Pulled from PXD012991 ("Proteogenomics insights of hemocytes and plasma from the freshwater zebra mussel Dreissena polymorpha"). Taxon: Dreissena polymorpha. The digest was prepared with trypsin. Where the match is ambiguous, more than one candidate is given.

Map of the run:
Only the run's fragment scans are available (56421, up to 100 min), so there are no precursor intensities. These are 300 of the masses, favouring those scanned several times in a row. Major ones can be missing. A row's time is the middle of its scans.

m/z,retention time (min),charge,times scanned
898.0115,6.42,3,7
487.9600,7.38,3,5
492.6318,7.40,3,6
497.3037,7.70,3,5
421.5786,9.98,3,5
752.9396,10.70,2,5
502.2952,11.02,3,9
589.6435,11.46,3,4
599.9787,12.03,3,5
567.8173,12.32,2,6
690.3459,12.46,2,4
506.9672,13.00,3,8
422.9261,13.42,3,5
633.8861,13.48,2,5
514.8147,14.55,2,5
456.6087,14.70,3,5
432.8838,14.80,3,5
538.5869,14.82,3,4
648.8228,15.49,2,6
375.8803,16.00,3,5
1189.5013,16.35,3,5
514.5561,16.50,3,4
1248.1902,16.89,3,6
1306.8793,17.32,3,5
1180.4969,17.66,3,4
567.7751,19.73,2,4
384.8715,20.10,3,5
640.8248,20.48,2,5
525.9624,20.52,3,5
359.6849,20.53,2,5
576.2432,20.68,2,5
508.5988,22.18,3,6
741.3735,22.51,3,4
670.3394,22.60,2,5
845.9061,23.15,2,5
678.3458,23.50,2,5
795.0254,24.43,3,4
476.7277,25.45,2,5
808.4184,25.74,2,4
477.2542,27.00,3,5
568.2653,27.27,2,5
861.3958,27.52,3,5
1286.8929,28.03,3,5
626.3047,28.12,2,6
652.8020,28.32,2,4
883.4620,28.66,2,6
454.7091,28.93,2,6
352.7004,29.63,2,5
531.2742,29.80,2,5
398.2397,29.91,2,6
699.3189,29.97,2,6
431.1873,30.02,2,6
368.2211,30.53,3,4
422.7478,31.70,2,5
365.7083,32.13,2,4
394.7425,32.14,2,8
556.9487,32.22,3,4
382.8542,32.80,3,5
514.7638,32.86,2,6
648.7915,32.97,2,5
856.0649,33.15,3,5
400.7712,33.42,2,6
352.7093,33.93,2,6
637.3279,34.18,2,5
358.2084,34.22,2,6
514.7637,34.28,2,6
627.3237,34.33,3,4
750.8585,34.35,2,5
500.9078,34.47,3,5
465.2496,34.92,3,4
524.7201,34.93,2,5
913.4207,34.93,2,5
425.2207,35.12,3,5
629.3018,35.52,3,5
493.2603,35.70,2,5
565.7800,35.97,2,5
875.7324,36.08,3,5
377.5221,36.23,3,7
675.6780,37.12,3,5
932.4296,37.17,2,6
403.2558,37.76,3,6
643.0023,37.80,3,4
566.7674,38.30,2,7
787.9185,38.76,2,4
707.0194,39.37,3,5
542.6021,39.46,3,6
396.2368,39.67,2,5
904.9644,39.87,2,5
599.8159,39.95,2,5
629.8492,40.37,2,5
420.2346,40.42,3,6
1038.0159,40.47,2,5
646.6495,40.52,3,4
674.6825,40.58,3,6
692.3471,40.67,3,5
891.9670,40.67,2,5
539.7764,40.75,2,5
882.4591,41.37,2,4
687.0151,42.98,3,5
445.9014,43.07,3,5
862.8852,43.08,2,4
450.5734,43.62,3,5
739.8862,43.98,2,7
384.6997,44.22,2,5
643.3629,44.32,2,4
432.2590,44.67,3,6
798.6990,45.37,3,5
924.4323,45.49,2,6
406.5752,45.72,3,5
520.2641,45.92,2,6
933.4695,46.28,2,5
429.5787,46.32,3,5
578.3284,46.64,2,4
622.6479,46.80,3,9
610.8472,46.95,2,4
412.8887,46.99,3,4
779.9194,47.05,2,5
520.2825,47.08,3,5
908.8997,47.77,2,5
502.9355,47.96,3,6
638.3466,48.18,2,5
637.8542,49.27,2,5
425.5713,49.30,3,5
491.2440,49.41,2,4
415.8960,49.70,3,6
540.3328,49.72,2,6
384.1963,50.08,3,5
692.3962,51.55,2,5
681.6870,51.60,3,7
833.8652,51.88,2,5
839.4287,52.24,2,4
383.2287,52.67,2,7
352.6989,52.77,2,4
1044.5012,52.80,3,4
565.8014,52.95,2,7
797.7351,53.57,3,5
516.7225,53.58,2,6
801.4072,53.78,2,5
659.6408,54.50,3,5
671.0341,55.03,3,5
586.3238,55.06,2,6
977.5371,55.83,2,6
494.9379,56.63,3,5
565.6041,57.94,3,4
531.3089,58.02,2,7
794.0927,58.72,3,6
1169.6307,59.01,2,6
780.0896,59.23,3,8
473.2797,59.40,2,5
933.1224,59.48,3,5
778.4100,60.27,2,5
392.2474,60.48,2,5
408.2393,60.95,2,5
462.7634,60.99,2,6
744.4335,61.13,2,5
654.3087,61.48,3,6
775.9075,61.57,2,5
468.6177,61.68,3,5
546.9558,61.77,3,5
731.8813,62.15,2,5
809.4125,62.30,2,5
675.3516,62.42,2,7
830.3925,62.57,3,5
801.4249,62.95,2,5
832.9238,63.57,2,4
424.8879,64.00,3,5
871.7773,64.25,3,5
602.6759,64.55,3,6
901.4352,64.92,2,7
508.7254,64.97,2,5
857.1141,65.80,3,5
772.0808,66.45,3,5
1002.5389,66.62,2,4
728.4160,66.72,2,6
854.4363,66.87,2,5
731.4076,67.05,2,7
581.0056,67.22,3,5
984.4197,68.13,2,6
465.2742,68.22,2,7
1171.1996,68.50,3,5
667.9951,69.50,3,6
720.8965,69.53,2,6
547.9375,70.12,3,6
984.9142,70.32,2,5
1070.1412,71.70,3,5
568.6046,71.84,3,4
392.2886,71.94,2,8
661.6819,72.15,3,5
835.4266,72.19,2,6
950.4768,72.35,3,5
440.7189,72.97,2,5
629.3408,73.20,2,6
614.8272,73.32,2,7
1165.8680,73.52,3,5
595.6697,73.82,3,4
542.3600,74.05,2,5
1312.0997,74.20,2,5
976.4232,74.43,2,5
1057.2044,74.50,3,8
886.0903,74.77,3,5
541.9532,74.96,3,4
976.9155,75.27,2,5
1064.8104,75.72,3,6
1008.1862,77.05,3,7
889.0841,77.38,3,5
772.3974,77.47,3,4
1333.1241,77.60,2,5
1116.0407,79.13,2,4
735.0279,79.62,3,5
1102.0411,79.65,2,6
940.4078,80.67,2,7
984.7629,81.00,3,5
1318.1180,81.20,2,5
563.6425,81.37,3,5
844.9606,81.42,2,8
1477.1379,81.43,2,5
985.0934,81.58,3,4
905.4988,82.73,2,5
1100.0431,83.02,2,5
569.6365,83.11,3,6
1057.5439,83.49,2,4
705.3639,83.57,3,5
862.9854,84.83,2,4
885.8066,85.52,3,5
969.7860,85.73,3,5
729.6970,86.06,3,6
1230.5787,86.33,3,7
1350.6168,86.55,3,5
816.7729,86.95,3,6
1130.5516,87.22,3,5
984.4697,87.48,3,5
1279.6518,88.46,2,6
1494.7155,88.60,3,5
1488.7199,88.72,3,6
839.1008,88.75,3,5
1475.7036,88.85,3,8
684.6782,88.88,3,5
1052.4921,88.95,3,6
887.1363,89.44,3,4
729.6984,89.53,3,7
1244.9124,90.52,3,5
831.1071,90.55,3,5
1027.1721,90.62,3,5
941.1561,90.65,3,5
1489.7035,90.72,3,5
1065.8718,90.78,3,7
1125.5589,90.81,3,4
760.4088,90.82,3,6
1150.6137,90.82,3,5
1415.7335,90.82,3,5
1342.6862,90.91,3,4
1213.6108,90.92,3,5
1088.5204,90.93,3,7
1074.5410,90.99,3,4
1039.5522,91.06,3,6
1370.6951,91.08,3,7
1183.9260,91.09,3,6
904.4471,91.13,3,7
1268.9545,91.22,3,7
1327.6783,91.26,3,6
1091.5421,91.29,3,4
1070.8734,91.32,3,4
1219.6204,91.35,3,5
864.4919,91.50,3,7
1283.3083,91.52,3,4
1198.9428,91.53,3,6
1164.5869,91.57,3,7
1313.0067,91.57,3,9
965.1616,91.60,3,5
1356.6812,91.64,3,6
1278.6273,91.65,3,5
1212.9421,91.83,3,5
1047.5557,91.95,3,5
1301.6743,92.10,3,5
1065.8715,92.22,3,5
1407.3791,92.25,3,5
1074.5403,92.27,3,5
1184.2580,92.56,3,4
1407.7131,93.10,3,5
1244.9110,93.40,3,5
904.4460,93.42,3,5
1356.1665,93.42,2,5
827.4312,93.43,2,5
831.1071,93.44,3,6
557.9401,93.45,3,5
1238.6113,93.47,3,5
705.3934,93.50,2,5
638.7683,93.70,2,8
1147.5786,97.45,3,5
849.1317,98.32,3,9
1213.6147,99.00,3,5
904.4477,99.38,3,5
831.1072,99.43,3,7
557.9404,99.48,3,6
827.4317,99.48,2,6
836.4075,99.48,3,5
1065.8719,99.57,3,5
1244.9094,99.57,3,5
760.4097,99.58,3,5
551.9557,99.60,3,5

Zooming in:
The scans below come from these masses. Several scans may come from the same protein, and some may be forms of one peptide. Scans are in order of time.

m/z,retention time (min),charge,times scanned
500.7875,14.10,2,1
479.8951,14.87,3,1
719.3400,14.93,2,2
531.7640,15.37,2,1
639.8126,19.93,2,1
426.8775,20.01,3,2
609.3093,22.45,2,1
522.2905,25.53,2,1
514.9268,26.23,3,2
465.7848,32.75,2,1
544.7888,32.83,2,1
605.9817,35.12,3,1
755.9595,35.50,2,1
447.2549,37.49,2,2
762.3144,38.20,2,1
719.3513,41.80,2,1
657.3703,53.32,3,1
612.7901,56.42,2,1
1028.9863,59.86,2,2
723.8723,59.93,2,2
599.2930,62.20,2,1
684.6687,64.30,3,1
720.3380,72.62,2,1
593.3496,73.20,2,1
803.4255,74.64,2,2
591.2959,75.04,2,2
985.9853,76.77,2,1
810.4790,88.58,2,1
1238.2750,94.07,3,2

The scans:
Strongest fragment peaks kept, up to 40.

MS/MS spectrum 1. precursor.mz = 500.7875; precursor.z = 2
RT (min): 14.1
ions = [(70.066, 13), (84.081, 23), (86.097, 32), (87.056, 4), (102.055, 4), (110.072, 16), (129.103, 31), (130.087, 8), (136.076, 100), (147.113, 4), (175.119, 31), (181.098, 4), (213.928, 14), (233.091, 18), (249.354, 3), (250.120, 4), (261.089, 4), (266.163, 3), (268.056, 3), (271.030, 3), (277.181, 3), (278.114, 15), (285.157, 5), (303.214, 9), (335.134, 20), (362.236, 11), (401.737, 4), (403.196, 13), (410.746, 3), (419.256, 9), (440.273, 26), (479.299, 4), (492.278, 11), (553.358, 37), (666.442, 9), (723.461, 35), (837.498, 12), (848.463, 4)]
Suggested sequence: YNGLIHKR
Match confidence: very strong
Peak assignments: 84.081: imm K-NH3 | 86.097: imm L/I | 87.056: imm N | 110.072: imm H | 136.076: imm Y | 175.119: y(1) | 250.120: a(2) | 261.089: b(2)-NH3 | 266.163: int HK | 277.181: y(4)(2+) | 278.114: b(2) | 285.157: int NGL | 303.214: y(2) | 335.134: b(3) | 362.236: y(6)(2+) | 410.746: y(7)-NH3(2+) | 419.256: y(7)(2+) | 440.273: y(3) | 492.278: p-NH3(2+) | 553.358: y(4) | 666.442: y(5) | 723.461: y(6) | 837.498: y(7)

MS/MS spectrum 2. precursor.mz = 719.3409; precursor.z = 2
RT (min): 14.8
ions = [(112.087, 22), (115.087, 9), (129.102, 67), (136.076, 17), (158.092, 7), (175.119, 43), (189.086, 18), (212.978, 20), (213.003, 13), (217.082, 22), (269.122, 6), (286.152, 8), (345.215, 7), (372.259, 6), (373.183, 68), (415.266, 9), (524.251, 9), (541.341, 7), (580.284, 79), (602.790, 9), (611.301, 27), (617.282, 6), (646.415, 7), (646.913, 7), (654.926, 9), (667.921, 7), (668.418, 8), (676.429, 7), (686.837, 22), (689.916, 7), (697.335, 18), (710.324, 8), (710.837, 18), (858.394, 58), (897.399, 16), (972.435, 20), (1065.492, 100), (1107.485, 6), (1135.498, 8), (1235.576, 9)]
Suggested sequence: SERPATTDNYQR
Match confidence: very strong
Peak assignments: 112.087: imm R-NH3 | 136.076: imm Y | 158.092: y(1)-NH3 | 175.119: y(1) | 189.086: a(2) | 217.082: b(2) | 286.152: y(2)-NH3 | 373.183: b(3) | 524.251: b(5)-NH3 | 580.284: y(4) | 602.790: y(10)-NH3(2+) | 611.301: y(10)(2+) | 858.394: b(8) | 897.399: y(7) | 972.435: b(9) | 1065.492: y(9) | 1135.498: b(10)

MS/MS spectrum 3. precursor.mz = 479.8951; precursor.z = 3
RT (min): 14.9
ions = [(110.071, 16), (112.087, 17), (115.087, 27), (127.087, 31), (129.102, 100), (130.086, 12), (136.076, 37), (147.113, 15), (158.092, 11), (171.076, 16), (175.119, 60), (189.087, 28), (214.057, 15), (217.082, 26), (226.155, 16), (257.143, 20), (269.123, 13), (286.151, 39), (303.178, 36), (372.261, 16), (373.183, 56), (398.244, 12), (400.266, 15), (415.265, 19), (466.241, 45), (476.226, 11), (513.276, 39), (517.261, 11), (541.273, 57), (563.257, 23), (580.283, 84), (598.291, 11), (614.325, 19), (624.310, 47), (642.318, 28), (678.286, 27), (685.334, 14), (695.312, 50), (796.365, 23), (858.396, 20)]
The same neutral mass as scan 2, in a different charge state and at about the same time. Shared peaks include scan 2's b(2), b(3), b(8), y(1) and y(4).
Suggested sequence: SERPATTDNYQR
Match confidence: very strong
Peak assignments: 112.087: imm R-NH3 | 136.076: imm Y | 158.092: y(1)-NH3 | 175.119: y(1) | 189.087: a(2) | 217.082: b(2) | 286.151: y(2)-NH3 | 303.178: y(2) | 373.183: b(3) | 466.241: y(3) | 513.276: a(5) | 541.273: b(5) | 563.257: y(4)-NH3 | 580.283: y(4) | 614.325: a(6) | 624.310: b(6)-H2O | 642.318: b(6) | 678.286: y(5)-NH3 | 695.312: y(5) | 796.365: y(6) | 858.396: b(8)

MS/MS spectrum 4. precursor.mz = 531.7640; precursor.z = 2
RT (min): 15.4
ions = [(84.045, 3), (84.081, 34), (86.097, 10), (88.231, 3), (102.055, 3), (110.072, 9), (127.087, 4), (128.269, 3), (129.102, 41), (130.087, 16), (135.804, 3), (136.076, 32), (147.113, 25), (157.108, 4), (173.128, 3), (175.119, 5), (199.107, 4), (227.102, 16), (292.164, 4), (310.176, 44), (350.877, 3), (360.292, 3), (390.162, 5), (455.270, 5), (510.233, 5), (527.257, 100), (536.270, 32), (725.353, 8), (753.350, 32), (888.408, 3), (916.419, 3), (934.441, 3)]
Suggested sequence: RGPTDPEYK
Match confidence: strong
Peak assignments: 84.045: imm E-H2O | 84.081: imm K-NH3 | 102.055: imm E | 129.102: y(1)-H2O | 130.087: y(1)-NH3 | 136.076: imm Y | 147.113: y(1) | 199.107: int PT | 227.102: int PE | 292.164: y(2)-H2O | 310.176: y(2) | 390.162: int PEY | 510.233: b(5)-NH3 | 527.257: b(5) | 536.270: y(4) | 725.353: a(7) | 753.350: b(7) | 888.408: y(8)-H2O | 916.419: b(8)

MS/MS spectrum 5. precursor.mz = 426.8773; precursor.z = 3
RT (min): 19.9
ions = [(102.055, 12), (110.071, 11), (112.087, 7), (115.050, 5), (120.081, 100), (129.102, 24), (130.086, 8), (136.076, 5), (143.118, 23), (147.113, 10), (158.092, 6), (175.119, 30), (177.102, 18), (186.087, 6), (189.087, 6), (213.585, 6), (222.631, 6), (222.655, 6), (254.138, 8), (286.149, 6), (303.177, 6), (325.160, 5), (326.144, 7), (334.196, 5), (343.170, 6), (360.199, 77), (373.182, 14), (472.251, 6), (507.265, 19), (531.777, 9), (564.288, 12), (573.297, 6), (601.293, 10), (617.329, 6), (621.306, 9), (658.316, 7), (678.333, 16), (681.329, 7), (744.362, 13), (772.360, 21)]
Suggested sequence: SERVEGGGFGQR
Match confidence: very strong
Peak assignments: 102.055: imm E | 112.087: imm R-NH3 | 115.050: int GG | 120.081: imm F | 158.092: y(1)-NH3 | 175.119: y(1) | 186.087: int GQ | 189.087: a(2) | 254.138: y(4)(2+) | 286.149: y(2)-NH3 | 303.177: y(2) | 343.170: y(3)-NH3 | 360.199: y(3) | 373.182: b(3) | 472.251: b(4) | 507.265: y(4) | 531.777: y(10)(2+) | 564.288: y(5) | 573.297: a(5) | 601.293: b(5) | 621.306: y(6) | 658.316: b(6) | 678.333: y(7) | 744.362: a(8) | 772.360: b(8)

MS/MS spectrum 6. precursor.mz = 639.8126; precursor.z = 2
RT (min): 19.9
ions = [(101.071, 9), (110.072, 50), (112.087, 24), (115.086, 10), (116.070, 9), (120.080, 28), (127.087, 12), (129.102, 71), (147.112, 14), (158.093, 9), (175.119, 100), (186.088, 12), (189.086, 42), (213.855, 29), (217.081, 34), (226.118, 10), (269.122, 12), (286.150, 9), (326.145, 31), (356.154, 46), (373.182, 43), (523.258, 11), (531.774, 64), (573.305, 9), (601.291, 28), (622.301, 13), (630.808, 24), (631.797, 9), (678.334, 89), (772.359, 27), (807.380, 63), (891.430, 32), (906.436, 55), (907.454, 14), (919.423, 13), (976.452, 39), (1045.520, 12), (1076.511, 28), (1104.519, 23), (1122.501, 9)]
The same neutral mass as scan 5, in a different charge state and at about the same time. Shared peaks include that scan's b(3), b(5), b(8), y(1), y(7) and y(10)(2+).
Suggested sequence: SERVEGGGFGQR
Match confidence: very strong
Peak assignments: 101.071: imm Q | 112.087: imm R-NH3 | 120.080: imm F | 158.093: y(1)-NH3 | 175.119: y(1) | 186.088: int GQ | 189.086: a(2) | 217.081: b(2) | 286.150: y(2)-NH3 | 356.154: b(3)-NH3 | 373.182: b(3) | 523.258: y(10)-NH3(2+) | 531.774: y(10)(2+) | 601.291: b(5) | 630.808: p-H2O(2+) | 678.334: y(7) | 772.359: b(8) | 807.380: y(8) | 891.430: a(9) | 906.436: y(9) | 919.423: b(9) | 976.452: b(10) | 1045.520: y(10)-NH3 | 1076.511: a(11) | 1104.519: b(11)

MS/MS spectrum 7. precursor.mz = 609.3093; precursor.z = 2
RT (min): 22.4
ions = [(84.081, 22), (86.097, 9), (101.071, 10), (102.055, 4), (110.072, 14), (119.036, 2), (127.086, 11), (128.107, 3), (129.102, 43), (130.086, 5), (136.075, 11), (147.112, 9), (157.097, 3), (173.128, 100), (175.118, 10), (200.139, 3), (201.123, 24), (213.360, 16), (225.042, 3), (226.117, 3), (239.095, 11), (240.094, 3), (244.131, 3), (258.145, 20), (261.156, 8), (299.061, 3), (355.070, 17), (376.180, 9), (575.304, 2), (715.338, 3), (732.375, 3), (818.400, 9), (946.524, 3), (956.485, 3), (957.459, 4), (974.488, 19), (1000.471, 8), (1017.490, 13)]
Suggested sequence: TVGVENAK(+43.01)DNK
Match confidence: weak
Peak assignments: 84.081: imm K-NH3 | 102.055: imm E | 129.102: y(1)-H2O | 130.086: y(1)-NH3 | 147.112: y(1) | 157.097: int VG | 173.128: a(2) | 201.123: b(2) | 244.131: y(2)-NH3 | 258.145: b(3) | 261.156: y(2) | 376.180: y(3) | 715.338: y(6)-NH3 | 732.375: y(6) | 957.459: b(9) | 1000.471: y(9)-NH3 | 1017.490: y(9)

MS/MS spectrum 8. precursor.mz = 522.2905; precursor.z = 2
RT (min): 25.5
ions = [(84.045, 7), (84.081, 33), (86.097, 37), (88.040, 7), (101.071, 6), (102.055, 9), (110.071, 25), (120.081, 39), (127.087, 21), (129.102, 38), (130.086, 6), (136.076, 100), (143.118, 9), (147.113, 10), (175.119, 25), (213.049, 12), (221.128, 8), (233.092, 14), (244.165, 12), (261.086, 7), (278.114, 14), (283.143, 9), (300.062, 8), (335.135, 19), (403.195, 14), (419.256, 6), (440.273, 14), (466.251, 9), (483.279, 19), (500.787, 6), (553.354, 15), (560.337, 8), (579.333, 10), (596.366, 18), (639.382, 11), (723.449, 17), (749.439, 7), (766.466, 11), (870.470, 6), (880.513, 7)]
Relative to scan 1, the neutral mass is about 43.01 Da heavier. Shared peaks include scan 1's b(2), b(3) and y(1). Shifted by that mass: scan 1's y(3) to 483.279, y(4) to 596.366, y(6) to 766.466, y(7) to 880.513.
Suggested sequence: YNGLIHK(+43.01)R
Match confidence: strong
Peak assignments: 86.097: imm L/I | 110.071: imm H | 136.076: imm Y | 175.119: y(1) | 261.086: b(2)-NH3 | 278.114: b(2) | 335.135: b(3) | 466.251: y(3)-NH3 | 483.279: y(3) | 579.333: y(4)-NH3 | 596.366: y(4) | 749.439: y(6)-NH3 | 766.466: y(6) | 880.513: y(7)

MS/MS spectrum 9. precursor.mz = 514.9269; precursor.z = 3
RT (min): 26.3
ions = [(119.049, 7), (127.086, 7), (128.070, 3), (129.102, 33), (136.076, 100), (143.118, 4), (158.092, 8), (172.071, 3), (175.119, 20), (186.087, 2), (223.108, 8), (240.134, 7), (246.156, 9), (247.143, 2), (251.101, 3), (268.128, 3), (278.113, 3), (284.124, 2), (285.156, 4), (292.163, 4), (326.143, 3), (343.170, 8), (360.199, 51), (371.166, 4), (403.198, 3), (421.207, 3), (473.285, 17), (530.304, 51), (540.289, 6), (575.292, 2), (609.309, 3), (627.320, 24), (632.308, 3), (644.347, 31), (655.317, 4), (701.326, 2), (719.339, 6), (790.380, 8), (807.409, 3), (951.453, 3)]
Suggested sequence: none found

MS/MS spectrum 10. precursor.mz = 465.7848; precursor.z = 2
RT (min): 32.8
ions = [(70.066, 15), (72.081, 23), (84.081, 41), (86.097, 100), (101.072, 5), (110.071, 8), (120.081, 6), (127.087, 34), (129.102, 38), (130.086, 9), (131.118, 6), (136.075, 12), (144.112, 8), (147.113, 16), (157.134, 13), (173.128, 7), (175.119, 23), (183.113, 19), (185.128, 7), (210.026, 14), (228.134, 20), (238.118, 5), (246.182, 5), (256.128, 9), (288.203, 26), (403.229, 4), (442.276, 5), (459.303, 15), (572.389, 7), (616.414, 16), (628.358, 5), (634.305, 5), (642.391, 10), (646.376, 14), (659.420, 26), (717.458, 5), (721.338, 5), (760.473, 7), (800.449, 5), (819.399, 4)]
Suggested sequence: no confident match

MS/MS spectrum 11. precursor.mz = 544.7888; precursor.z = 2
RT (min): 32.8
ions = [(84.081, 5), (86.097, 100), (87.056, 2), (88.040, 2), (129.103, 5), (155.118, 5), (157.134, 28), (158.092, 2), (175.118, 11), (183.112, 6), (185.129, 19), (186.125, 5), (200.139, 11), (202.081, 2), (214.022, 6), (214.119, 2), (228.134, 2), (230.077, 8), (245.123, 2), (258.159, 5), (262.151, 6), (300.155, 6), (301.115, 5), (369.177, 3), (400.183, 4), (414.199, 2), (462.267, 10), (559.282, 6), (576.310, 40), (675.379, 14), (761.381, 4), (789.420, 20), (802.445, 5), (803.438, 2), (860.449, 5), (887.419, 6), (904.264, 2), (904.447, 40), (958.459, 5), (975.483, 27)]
Suggested sequence: IADNVNSLSR
Match confidence: very strong
Peak assignments: 86.097: imm L/I | 87.056: imm N | 88.040: imm D | 157.134: a(2) | 158.092: y(1)-NH3 | 175.118: y(1) | 185.129: b(2) | 186.125: int NV-CO | 202.081: int NS | 214.119: int NV | 230.077: int DN | 245.123: y(2)-NH3 | 262.151: y(2) | 300.155: b(3) | 301.115: int ADN | 400.183: int ADNV | 414.199: b(4) | 462.267: y(4) | 559.282: y(5)-NH3 | 576.310: y(5) | 675.379: y(6) | 789.420: y(7) | 887.419: y(8)-NH3 | 904.447: y(8) | 958.459: y(9)-NH3 | 975.483: y(9)

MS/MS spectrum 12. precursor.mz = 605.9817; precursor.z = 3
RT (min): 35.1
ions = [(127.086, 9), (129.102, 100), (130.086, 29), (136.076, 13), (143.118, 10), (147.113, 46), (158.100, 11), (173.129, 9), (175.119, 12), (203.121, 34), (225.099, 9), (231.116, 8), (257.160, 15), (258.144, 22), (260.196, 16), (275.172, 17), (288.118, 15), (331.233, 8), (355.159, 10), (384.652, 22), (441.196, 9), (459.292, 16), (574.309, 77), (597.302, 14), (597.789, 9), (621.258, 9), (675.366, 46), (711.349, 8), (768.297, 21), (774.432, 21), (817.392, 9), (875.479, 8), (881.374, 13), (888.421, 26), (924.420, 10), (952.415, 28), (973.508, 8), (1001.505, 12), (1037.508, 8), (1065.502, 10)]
Suggested sequence: MVKPGAENNTVTDAIQK
Match confidence: very strong
Peak assignments: 129.102: y(1)-H2O | 130.086: y(1)-NH3 | 147.113: y(1) | 203.121: a(2) | 231.116: b(2) | 257.160: y(2)-H2O | 258.144: y(2)-NH3 | 275.172: y(2) | 288.118: int TDA | 355.159: int PGAE | 459.292: y(4) | 574.309: y(5) | 675.366: y(6) | 774.432: y(7) | 875.479: y(8) | 924.420: b(9)-NH3

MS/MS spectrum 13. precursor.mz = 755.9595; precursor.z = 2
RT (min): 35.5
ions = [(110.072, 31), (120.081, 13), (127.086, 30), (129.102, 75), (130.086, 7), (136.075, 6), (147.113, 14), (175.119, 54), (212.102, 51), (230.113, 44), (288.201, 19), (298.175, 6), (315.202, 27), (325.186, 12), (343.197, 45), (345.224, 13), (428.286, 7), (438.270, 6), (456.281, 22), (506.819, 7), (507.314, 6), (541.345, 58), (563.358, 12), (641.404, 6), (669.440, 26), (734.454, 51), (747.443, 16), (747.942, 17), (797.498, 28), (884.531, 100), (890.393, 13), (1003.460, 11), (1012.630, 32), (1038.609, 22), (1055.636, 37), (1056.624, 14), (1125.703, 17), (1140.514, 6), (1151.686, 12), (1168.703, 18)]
Suggested sequence: ASALLK(+43.01)SQKPVAVR
Match confidence: strong
Peak assignments: 175.119: y(1) | 212.102: b(3)-H2O | 230.113: b(3) | 315.202: a(4) | 325.186: b(4)-H2O | 343.197: b(4) | 345.224: y(3) | 428.286: a(5) | 438.270: b(5)-H2O | 456.281: b(5) | 541.345: y(5) | 641.404: y(11)(2+) | 669.440: y(6) | 747.443: p-NH3(2+) | 747.942: p-NH3(2+) 13C | 797.498: y(7) | 884.531: y(8) | 1038.609: y(9)-NH3 | 1055.636: y(9) | 1151.686: y(10)-NH3

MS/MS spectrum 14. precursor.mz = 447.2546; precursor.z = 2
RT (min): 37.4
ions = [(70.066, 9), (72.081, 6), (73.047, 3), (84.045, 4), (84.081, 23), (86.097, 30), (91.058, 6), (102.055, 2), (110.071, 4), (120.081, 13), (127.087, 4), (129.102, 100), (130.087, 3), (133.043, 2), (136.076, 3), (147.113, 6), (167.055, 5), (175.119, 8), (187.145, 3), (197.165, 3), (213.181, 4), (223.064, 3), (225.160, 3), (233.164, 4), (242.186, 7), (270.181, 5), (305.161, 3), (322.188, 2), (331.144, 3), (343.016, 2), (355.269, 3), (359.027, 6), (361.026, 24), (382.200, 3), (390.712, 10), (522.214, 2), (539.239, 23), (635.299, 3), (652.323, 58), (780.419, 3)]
Suggested sequence: LKLGC(+57.02)FR
Match confidence: very strong
Peak assignments: 84.081: imm K-NH3 | 86.097: imm L/I | 120.081: imm F | 133.043: imm C(cam) | 175.119: y(1) | 225.160: b(2)-NH3 | 242.186: b(2) | 305.161: y(2)-NH3 | 322.188: y(2) | 331.144: int LGC(+57.02) | 355.269: b(3) | 382.200: y(6)-NH3(2+) | 390.712: y(6)(2+) | 522.214: y(4)-NH3 | 539.239: y(4) | 635.299: y(5)-NH3 | 652.323: y(5) | 780.419: y(6)

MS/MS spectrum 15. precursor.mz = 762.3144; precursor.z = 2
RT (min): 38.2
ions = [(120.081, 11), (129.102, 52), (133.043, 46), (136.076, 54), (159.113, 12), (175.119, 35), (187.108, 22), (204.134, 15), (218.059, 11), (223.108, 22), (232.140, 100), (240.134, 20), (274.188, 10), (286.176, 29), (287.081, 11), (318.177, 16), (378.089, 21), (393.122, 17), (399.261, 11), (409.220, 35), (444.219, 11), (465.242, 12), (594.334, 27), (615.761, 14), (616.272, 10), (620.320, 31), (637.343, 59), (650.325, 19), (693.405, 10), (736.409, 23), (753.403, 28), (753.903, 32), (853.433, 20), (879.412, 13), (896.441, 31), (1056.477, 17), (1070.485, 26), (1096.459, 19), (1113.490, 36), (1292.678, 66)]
Suggested sequence: YSC(+57.02)GC(+57.02)C(+57.02)VGK(+43.01)SFR
Match confidence: strong
Peak assignments: 120.081: imm F | 133.043: imm C(cam) | 136.076: imm Y | 175.119: y(1) | 223.108: a(2) | 378.089: int C(+57.02)GC(+57.02) | 393.122: b(3)-H2O | 409.220: y(3) | 620.320: y(5)-NH3 | 637.343: y(5) | 736.409: y(6) | 879.412: y(7)-NH3 | 896.441: y(7) | 1056.477: y(8) | 1096.459: y(9)-NH3 | 1113.490: y(9)

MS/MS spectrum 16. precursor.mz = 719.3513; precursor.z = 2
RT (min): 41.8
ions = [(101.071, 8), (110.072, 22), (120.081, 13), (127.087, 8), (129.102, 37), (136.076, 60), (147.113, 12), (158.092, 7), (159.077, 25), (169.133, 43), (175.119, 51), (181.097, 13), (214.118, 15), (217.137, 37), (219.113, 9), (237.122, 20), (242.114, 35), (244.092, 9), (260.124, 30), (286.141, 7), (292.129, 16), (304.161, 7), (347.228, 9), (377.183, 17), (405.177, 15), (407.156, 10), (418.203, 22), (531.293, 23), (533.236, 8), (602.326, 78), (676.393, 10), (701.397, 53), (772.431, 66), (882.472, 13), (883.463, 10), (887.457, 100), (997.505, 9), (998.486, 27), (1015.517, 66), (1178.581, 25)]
Suggested sequence: TGTYQDAVALNER
Match confidence: very strong
Peak assignments: 101.071: imm Q | 136.076: imm Y | 158.092: y(1)-NH3 | 159.077: b(2) | 175.119: y(1) | 242.114: b(3)-H2O | 244.092: int QD | 260.124: b(3) | 286.141: int DAV | 292.129: int YQ | 304.161: y(2) | 405.177: b(4)-H2O | 407.156: int YQD | 418.203: y(3) | 531.293: y(4) | 533.236: b(5)-H2O | 602.326: y(5) | 701.397: y(6) | 772.431: y(7) | 887.457: y(8) | 997.505: y(9)-H2O | 998.486: y(9)-NH3 | 1015.517: y(9) | 1178.581: y(10)

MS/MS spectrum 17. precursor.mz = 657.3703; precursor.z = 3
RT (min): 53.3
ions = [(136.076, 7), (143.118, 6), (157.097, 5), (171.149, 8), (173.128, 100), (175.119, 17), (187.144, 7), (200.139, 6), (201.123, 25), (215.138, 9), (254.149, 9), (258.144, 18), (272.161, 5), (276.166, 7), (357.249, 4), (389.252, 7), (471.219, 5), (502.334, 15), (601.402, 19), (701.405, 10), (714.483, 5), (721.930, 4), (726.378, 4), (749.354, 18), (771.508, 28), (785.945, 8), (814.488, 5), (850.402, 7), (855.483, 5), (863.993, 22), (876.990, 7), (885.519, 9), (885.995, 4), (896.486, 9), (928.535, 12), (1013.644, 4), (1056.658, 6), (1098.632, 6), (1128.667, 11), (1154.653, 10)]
Suggested sequence: not identified

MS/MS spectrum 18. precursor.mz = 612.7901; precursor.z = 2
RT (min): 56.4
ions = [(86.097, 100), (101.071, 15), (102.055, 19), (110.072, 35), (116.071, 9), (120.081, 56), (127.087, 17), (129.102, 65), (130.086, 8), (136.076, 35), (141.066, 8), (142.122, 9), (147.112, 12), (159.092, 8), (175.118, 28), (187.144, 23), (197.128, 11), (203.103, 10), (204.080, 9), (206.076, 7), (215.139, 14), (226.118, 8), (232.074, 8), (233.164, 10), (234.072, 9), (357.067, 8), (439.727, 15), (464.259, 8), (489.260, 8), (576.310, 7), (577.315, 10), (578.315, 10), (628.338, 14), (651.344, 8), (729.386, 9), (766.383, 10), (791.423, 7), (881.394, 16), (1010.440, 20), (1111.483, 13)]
Suggested sequence: ITEDDESFRI
Match confidence: very strong
Peak assignments: 86.097: imm L/I | 102.055: imm E | 120.081: imm F | 187.144: a(2) | 197.128: b(2)-H2O | 215.139: b(2) | 651.344: y(5) | 766.383: y(6) | 881.394: y(7) | 1010.440: y(8) | 1111.483: y(9)

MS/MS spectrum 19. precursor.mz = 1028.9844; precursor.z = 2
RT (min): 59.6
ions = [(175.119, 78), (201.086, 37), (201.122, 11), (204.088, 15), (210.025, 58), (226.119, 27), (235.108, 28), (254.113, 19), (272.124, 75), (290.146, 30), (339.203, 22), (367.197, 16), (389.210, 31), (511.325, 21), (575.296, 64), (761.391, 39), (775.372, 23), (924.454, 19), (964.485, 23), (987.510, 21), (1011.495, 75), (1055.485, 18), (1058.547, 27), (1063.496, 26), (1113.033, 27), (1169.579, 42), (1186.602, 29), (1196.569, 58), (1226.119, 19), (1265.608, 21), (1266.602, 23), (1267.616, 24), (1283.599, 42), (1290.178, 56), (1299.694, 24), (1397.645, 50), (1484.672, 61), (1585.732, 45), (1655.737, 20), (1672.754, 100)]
Suggested sequence: EAAISTSNSGQSYSVWVDR
Match confidence: moderate
Peak assignments: 175.119: y(1) | 201.086: b(2) | 201.122: int IS | 254.113: b(3)-H2O | 272.124: b(3) | 290.146: y(2) | 367.197: b(4)-H2O | 389.210: y(3) | 575.296: y(4) | 761.391: y(6) | 924.454: y(7) | 1011.495: y(8) | 1196.569: y(10) | 1283.599: y(11) | 1397.645: y(12) | 1484.672: y(13) | 1585.732: y(14) | 1655.737: y(15)-NH3 | 1672.754: y(15)

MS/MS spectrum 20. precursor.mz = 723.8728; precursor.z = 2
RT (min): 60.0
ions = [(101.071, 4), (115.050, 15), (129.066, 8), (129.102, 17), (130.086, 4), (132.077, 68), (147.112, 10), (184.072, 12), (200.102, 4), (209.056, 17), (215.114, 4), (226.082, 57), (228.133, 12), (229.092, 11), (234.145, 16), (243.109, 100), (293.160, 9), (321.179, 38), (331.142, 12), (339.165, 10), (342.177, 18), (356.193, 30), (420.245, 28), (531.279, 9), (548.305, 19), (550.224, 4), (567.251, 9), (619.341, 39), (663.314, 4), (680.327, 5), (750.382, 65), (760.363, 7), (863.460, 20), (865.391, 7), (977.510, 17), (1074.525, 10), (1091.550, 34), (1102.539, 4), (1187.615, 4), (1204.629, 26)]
Suggested sequence: NQLNNIMAQVSSK
Match confidence: very strong
Peak assignments: 101.071: imm Q | 129.102: y(1)-H2O | 130.086: y(1)-NH3 | 147.112: y(1) | 200.102: int AQ | 215.114: a(2) | 226.082: b(2)-NH3 | 228.133: int LN | 229.092: int NN | 234.145: y(2) | 243.109: b(2) | 321.179: y(3) | 331.142: int MAQ | 339.165: b(3)-NH3 | 342.177: int LNN | 356.193: b(3) | 420.245: y(4) | 531.279: y(5)-NH3 | 548.305: y(5) | 567.251: b(5)-NH3 | 619.341: y(6) | 680.327: b(6)-NH3 | 750.382: y(7) | 863.460: y(8) | 977.510: y(9) | 1074.525: y(10)-NH3 | 1091.550: y(10) | 1187.615: y(11)-NH3 | 1204.629: y(11)

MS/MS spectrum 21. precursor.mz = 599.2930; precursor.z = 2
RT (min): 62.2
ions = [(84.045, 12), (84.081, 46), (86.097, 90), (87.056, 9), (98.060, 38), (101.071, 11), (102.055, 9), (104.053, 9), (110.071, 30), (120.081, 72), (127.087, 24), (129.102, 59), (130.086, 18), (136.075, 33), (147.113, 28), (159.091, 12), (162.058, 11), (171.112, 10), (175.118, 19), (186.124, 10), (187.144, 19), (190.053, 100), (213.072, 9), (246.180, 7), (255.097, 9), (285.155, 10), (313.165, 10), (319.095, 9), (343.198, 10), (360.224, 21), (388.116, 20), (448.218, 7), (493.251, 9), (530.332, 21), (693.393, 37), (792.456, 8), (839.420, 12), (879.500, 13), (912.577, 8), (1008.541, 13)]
Suggested sequence: (+42.01)-M(+15.99)ESVYGINVK
Match confidence: very strong
Peak assignments: 84.045: imm E-H2O | 84.081: imm K-NH3 | 86.097: imm L/I | 87.056: imm N | 102.055: imm E | 104.053: imm M | 129.102: y(1)-H2O | 130.086: y(1)-NH3 | 136.075: imm Y | 147.113: y(1) | 162.058: a(1) | 171.112: int GI | 190.053: b(1) | 246.180: y(2) | 255.097: b(2)-CH4SO | 285.155: int GIN | 319.095: b(2) | 343.198: y(3)-NH3 | 360.224: y(3) | 388.116: b(3)-H2O | 448.218: int YGIN | 530.332: y(5) | 693.393: y(6) | 792.456: y(7) | 879.500: y(8) | 1008.541: y(9)

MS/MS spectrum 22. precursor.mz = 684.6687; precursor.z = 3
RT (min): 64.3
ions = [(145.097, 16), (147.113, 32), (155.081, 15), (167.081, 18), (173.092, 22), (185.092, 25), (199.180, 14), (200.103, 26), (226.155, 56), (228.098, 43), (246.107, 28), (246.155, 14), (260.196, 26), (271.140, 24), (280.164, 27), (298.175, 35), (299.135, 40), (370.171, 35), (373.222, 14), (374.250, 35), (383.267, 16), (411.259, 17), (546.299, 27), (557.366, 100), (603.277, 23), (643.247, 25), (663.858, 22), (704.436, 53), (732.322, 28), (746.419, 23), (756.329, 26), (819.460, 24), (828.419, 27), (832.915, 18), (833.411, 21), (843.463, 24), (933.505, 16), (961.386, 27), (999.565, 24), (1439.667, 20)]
Suggested sequence: SGTAAPKFDDENDFPSLIK
Match confidence: very strong
Peak assignments: 147.113: y(1) | 228.098: b(3)-H2O | 246.107: b(3) | 260.196: y(2) | 280.164: int PSL-H2O | 298.175: int PSL | 299.135: b(4)-H2O | 370.171: b(5)-H2O | 373.222: int PKF | 411.259: int PSLI | 557.366: y(5) | 603.277: int PKFDD | 704.436: y(6) | 732.322: int PKFDDE | 819.460: y(7) | 832.915: y(14)(2+) | 833.411: y(14)(2+) 13C | 933.505: y(8) | 1439.667: y(12)

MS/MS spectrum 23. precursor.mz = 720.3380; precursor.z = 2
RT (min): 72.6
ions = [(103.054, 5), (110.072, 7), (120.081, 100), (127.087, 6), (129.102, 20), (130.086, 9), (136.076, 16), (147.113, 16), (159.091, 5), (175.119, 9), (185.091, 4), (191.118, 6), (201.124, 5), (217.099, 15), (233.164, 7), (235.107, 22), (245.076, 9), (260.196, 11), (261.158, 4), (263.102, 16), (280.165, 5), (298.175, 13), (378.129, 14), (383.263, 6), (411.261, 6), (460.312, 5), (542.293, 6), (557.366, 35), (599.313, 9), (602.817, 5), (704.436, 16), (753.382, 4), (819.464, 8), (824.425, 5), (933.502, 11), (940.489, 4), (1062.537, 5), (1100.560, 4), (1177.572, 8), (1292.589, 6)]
Compared with scan 22, the neutral mass is about 612.32 Da lighter. Shared peaks include that scan's y(1), y(2), y(5), y(6), y(7) and y(8).
Suggested sequence: FDDENDFPSLIK
Match confidence: very strong
Peak assignments: 120.081: imm F | 129.102: y(1)-H2O | 130.086: y(1)-NH3 | 147.113: y(1) | 185.091: int PS | 201.124: int SL | 235.107: a(2) | 245.076: int DE | 260.196: y(2) | 263.102: b(2) | 280.165: int PSL-H2O | 298.175: int PSL | 378.129: b(3) | 411.261: int PSLI | 460.312: y(4) | 557.366: y(5) | 704.436: y(6) | 819.464: y(7) | 933.502: y(8) | 1062.537: y(9) | 1177.572: y(10) | 1292.589: y(11)

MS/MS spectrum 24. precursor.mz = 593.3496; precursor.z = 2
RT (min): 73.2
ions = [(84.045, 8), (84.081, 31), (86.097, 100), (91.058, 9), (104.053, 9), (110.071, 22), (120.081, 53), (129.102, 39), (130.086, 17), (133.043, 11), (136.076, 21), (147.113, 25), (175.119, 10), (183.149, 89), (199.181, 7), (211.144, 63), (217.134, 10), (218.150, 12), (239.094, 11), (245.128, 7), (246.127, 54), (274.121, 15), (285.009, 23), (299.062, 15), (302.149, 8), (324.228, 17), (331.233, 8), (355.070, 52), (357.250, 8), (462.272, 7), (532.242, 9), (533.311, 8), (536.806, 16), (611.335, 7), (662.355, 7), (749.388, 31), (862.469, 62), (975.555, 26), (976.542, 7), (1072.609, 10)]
Suggested sequence: IPILSEAMLAK
Match confidence: very strong
Peak assignments: 84.045: imm E-H2O | 84.081: imm K-NH3 | 86.097: imm L/I | 104.053: imm M | 129.102: y(1)-H2O | 130.086: y(1)-NH3 | 147.113: y(1) | 183.149: a(2) | 211.144: b(2) | 218.150: y(2) | 324.228: b(3) | 331.233: y(3) | 462.272: y(4) | 533.311: y(5) | 536.806: y(10)(2+) | 611.335: int PILSEA | 662.355: y(6) | 749.388: y(7) | 862.469: y(8) | 975.555: y(9) | 1072.609: y(10)

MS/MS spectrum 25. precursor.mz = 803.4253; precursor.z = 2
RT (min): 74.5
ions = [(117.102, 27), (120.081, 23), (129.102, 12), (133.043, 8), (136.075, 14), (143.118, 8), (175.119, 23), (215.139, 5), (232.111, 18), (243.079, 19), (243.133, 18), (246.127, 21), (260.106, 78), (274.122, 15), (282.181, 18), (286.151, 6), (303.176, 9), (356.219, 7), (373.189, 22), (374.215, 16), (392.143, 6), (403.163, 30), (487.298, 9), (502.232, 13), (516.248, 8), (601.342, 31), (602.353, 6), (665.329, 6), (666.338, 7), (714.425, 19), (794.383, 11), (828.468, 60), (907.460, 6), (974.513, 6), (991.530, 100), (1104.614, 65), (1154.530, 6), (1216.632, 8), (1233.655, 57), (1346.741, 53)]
Suggested sequence: VC(+57.02)LELYNINLAQR
Match confidence: very strong
Peak assignments: 133.043: imm C(cam) | 136.075: imm Y | 175.119: y(1) | 215.139: int LE-CO | 232.111: a(2) | 243.133: int LE | 246.127: int C(+57.02)L-CO | 260.106: b(2) | 274.122: int C(+57.02)L | 286.151: y(2)-NH3 | 303.176: y(2) | 356.219: int LEL | 373.189: b(3) | 374.215: y(3) | 403.163: int C(+57.02)LE | 487.298: y(4) | 502.232: b(4) | 516.248: int C(+57.02)LEL | 601.342: y(5) | 714.425: y(6) | 828.468: y(7) | 974.513: y(8)-NH3 | 991.530: y(8) | 1104.614: y(9) | 1216.632: y(10)-NH3 | 1233.655: y(10) | 1346.741: y(11)

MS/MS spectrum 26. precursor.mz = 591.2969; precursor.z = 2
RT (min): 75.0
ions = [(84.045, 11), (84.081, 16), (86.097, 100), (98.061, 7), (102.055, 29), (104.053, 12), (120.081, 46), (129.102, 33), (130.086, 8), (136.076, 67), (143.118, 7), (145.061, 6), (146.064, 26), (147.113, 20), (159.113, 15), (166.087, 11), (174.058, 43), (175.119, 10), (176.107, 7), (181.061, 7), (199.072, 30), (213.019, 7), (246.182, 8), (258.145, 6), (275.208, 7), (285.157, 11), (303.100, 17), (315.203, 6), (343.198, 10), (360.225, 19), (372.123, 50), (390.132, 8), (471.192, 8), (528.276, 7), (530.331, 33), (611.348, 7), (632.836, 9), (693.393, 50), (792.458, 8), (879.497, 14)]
Against scan 21, the neutral mass is about 15.99 Da lighter. Recurring here: scan 21's y(1), y(2), y(3), y(5), y(6), y(7) and y(8). Shifted by that mass: that scan's b(1) to 174.058, b(2) to 303.100.
Suggested sequence: (+42.01)-MESVYGINVK
Match confidence: very strong
Peak assignments: 84.045: imm E-H2O | 84.081: imm K-NH3 | 86.097: imm L/I | 102.055: imm E | 104.053: imm M | 129.102: y(1)-H2O | 130.086: y(1)-NH3 | 136.076: imm Y | 146.064: a(1) | 147.113: y(1) | 174.058: b(1) | 246.182: y(2) | 285.157: int GIN | 303.100: b(2) | 343.198: y(3)-NH3 | 360.225: y(3) | 372.123: b(3)-H2O | 390.132: b(3) | 471.192: b(4)-H2O | 530.331: y(5) | 693.393: y(6) | 792.458: y(7) | 879.497: y(8)

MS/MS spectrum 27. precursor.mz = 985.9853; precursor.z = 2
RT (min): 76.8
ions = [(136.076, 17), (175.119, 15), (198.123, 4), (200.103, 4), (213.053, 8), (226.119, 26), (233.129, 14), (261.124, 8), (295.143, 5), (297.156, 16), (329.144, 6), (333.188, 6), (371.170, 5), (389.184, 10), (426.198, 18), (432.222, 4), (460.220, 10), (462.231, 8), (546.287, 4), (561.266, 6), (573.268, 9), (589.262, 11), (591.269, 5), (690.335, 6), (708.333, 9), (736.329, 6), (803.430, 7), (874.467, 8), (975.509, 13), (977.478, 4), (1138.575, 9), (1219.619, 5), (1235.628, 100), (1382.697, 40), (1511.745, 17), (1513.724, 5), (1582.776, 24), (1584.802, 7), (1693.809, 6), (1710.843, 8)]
Suggested sequence: YPQAEFPYTALVEESAR
Match confidence: strong
Peak assignments: 136.076: imm Y | 175.119: y(1) | 198.123: int PQ-CO | 200.103: int QA | 226.119: int PQ | 233.129: a(2) | 261.124: b(2) | 297.156: int PQA | 329.144: int QAE | 333.188: y(3) | 371.170: b(3)-H2O | 389.184: b(3) | 426.198: int PQAE | 432.222: a(4) | 460.220: b(4) | 462.231: y(4) | 561.266: a(5) | 573.268: y(5)-H2O | 589.262: b(5) | 591.269: y(5) | 690.335: y(6) | 708.333: a(6) | 736.329: b(6) | 803.430: y(7) | 874.467: y(8) | 975.509: y(9) | 977.478: p-NH3(2+) | 1138.575: y(10) | 1235.628: y(11) | 1382.697: y(12) | 1511.745: y(13) | 1582.776: y(14) | 1693.809: y(15)-NH3 | 1710.843: y(15)

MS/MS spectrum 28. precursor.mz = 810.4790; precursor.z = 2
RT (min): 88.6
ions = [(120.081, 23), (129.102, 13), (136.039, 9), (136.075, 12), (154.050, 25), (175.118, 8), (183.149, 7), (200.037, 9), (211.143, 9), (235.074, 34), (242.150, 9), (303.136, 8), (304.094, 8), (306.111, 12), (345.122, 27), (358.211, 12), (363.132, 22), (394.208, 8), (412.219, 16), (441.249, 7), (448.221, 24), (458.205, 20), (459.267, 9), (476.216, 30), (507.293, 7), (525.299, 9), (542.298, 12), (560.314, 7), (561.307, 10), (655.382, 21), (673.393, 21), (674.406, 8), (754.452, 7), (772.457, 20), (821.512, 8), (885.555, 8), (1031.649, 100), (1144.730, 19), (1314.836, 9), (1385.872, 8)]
Suggested sequence: SM(+15.99)AGLIPLFTTLVLK
Match confidence: strong
Peak assignments: 120.081: imm F | 129.102: y(1)-H2O | 183.149: int IP-CO | 211.143: int IP | 235.074: b(2) | 242.150: int AGL | 306.111: b(3) | 345.122: b(4)-H2O | 358.211: int PLF | 363.132: b(4) | 412.219: b(5)-CH4SO | 448.221: a(5) | 458.205: b(5)-H2O | 476.216: b(5) | 525.299: b(6)-CH4SO | 673.393: int PLFTTL | 821.512: y(7) | 1031.649: y(9) | 1144.730: y(10) | 1314.836: y(12) | 1385.872: y(13)

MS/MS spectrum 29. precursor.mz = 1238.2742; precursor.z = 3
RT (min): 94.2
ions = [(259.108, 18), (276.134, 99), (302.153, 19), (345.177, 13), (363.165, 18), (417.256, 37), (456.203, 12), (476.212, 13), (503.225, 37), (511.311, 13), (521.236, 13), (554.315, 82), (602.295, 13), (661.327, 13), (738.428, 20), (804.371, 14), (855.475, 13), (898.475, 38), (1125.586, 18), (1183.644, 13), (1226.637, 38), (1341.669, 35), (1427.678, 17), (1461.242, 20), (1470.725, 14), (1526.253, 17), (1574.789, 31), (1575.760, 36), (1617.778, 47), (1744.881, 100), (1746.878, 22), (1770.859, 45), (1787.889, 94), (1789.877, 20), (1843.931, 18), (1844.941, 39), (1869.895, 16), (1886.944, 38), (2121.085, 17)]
Suggested sequence: no reliable match

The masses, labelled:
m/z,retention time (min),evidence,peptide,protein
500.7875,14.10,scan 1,YNGLIHKR,Large ribosomal subunit protein eL28 (A0A9D4J8T0)
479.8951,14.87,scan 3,SERPATTDNYQR,Hyaluronan/mRNA-binding protein domain-containing protein (A0A9D4R0C1)
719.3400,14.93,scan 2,SERPATTDNYQR,Hyaluronan/mRNA-binding protein domain-containing protein (A0A9D4R0C1)
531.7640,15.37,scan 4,RGPTDPEYK,Mannosylglycerate hydrolase MGH1-like glycoside hydrolase domain-containing protein (A0A9D4MVV2)
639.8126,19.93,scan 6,SERVEGGGFGQR,Hyaluronan/mRNA-binding protein domain-containing protein (A0A9D4R0C1)
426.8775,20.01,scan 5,SERVEGGGFGQR,Hyaluronan/mRNA-binding protein domain-containing protein (A0A9D4R0C1)
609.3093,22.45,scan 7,TVGVENAK(+43.01)DNK (only a guess),"Large ribosomal subunit protein eL28 (A0A9D4J8T0), if the peptide is right"
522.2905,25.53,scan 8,YNGLIHK(+43.01)R,Large ribosomal subunit protein eL28 (A0A9D4J8T0)
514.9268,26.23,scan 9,unassigned,-
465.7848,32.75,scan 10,unassigned,-
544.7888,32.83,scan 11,IADNVNSLSR,Reticulon-like protein (A0A9D4L6V8)
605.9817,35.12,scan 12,MVKPGAENNTVTDAIQK,Peptidase M24 domain-containing protein (A0A9D4M2N9)
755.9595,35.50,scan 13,ASALLK(+43.01)SQKPVAVR,Large ribosomal subunit protein eL28 (A0A9D4J8T0)
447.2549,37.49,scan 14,LKLGC(+57.02)FR,DUF4773 domain-containing protein (A0A9D4DBQ6)
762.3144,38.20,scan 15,YSC(+57.02)GC(+57.02)C(+57.02)VGK(+43.01)SFR,DUF4773 domain-containing protein (A0A9D4DBQ6)
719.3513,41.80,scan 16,TGTYQDAVALNER,Caspase-3 (A0A9D4LRI7)
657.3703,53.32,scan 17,unassigned,-
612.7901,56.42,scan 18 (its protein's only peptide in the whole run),ITEDDESFRI,Protein-serine/threonine kinase (A0A9D4N4F2) (rests on one peptide)
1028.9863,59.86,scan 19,EAAISTSNSGQSYSVWVDR (uncertain),-
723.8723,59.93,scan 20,NQLNNIMAQVSSK,Reticulon-like protein (A0A9D4L6V8)
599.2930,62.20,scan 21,(+42.01)-M(+15.99)ESVYGINVK,Hyaluronan/mRNA-binding protein domain-containing protein (A0A9D4R0C1)
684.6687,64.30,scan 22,SGTAAPKFDDENDFPSLIK,Hyaluronan/mRNA-binding protein domain-containing protein (A0A9D4R0C1)
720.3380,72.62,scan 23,FDDENDFPSLIK,Hyaluronan/mRNA-binding protein domain-containing protein (A0A9D4R0C1)
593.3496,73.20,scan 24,IPILSEAMLAK,DUF4773 domain-containing protein (A0A9D4DBQ6)
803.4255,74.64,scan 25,VC(+57.02)LELYNINLAQR,DUF4773 domain-containing protein (A0A9D4DBQ6)
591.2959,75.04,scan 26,(+42.01)-MESVYGINVK,Hyaluronan/mRNA-binding protein domain-containing protein (A0A9D4R0C1)
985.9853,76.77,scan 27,YPQAEFPYTALVEESAR,Mannosylglycerate hydrolase MGH1-like glycoside hydrolase domain-containing protein (A0A9D4MVV2)
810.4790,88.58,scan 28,SM(+15.99)AGLIPLFTTLVLK,Mannosylglycerate hydrolase MGH1-like glycoside hydrolase domain-containing protein (A0A9D4MVV2)
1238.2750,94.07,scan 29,unassigned,-

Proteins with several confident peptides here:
- Scans 1, 8 and 13: 2 peptides of Large ribosomal subunit protein eL28 (DPMN_154082, A0A9D4J8T0). These scans cover residues 42-49 and 116-129 of its 137 residues. Scan 7 may belong here too.
- Scans 2, 3, 5, 6, 21, 22, 23 and 26: 5 peptides of Hyaluronan/mRNA-binding protein domain-containing protein (DPMN_092745, A0A9D4R0C1). These scans cover residues 1-10, 115-138 and 363-381 of its 384 residues.
- Scans 4, 27 and 28: 3 peptides of Mannosylglycerate hydrolase MGH1-like glycoside hydrolase domain-containing protein (DPMN_008827, A0A9D4MVV2). These scans cover residues 129-154 and 684-698 of its 929 residues.
- Scans 11 and 20: 2 peptides of Reticulon-like protein (DPMN_095637, A0A9D4L6V8). These scans cover residues 238-247 and 314-326 of its 337 residues.
- Scans 14, 15, 24 and 25: 4 peptides of DUF4773 domain-containing protein (DPMN_181113, A0A9D4DBQ6). These scans cover residues 104-115, 179-191 and 212-229 of its 311 residues.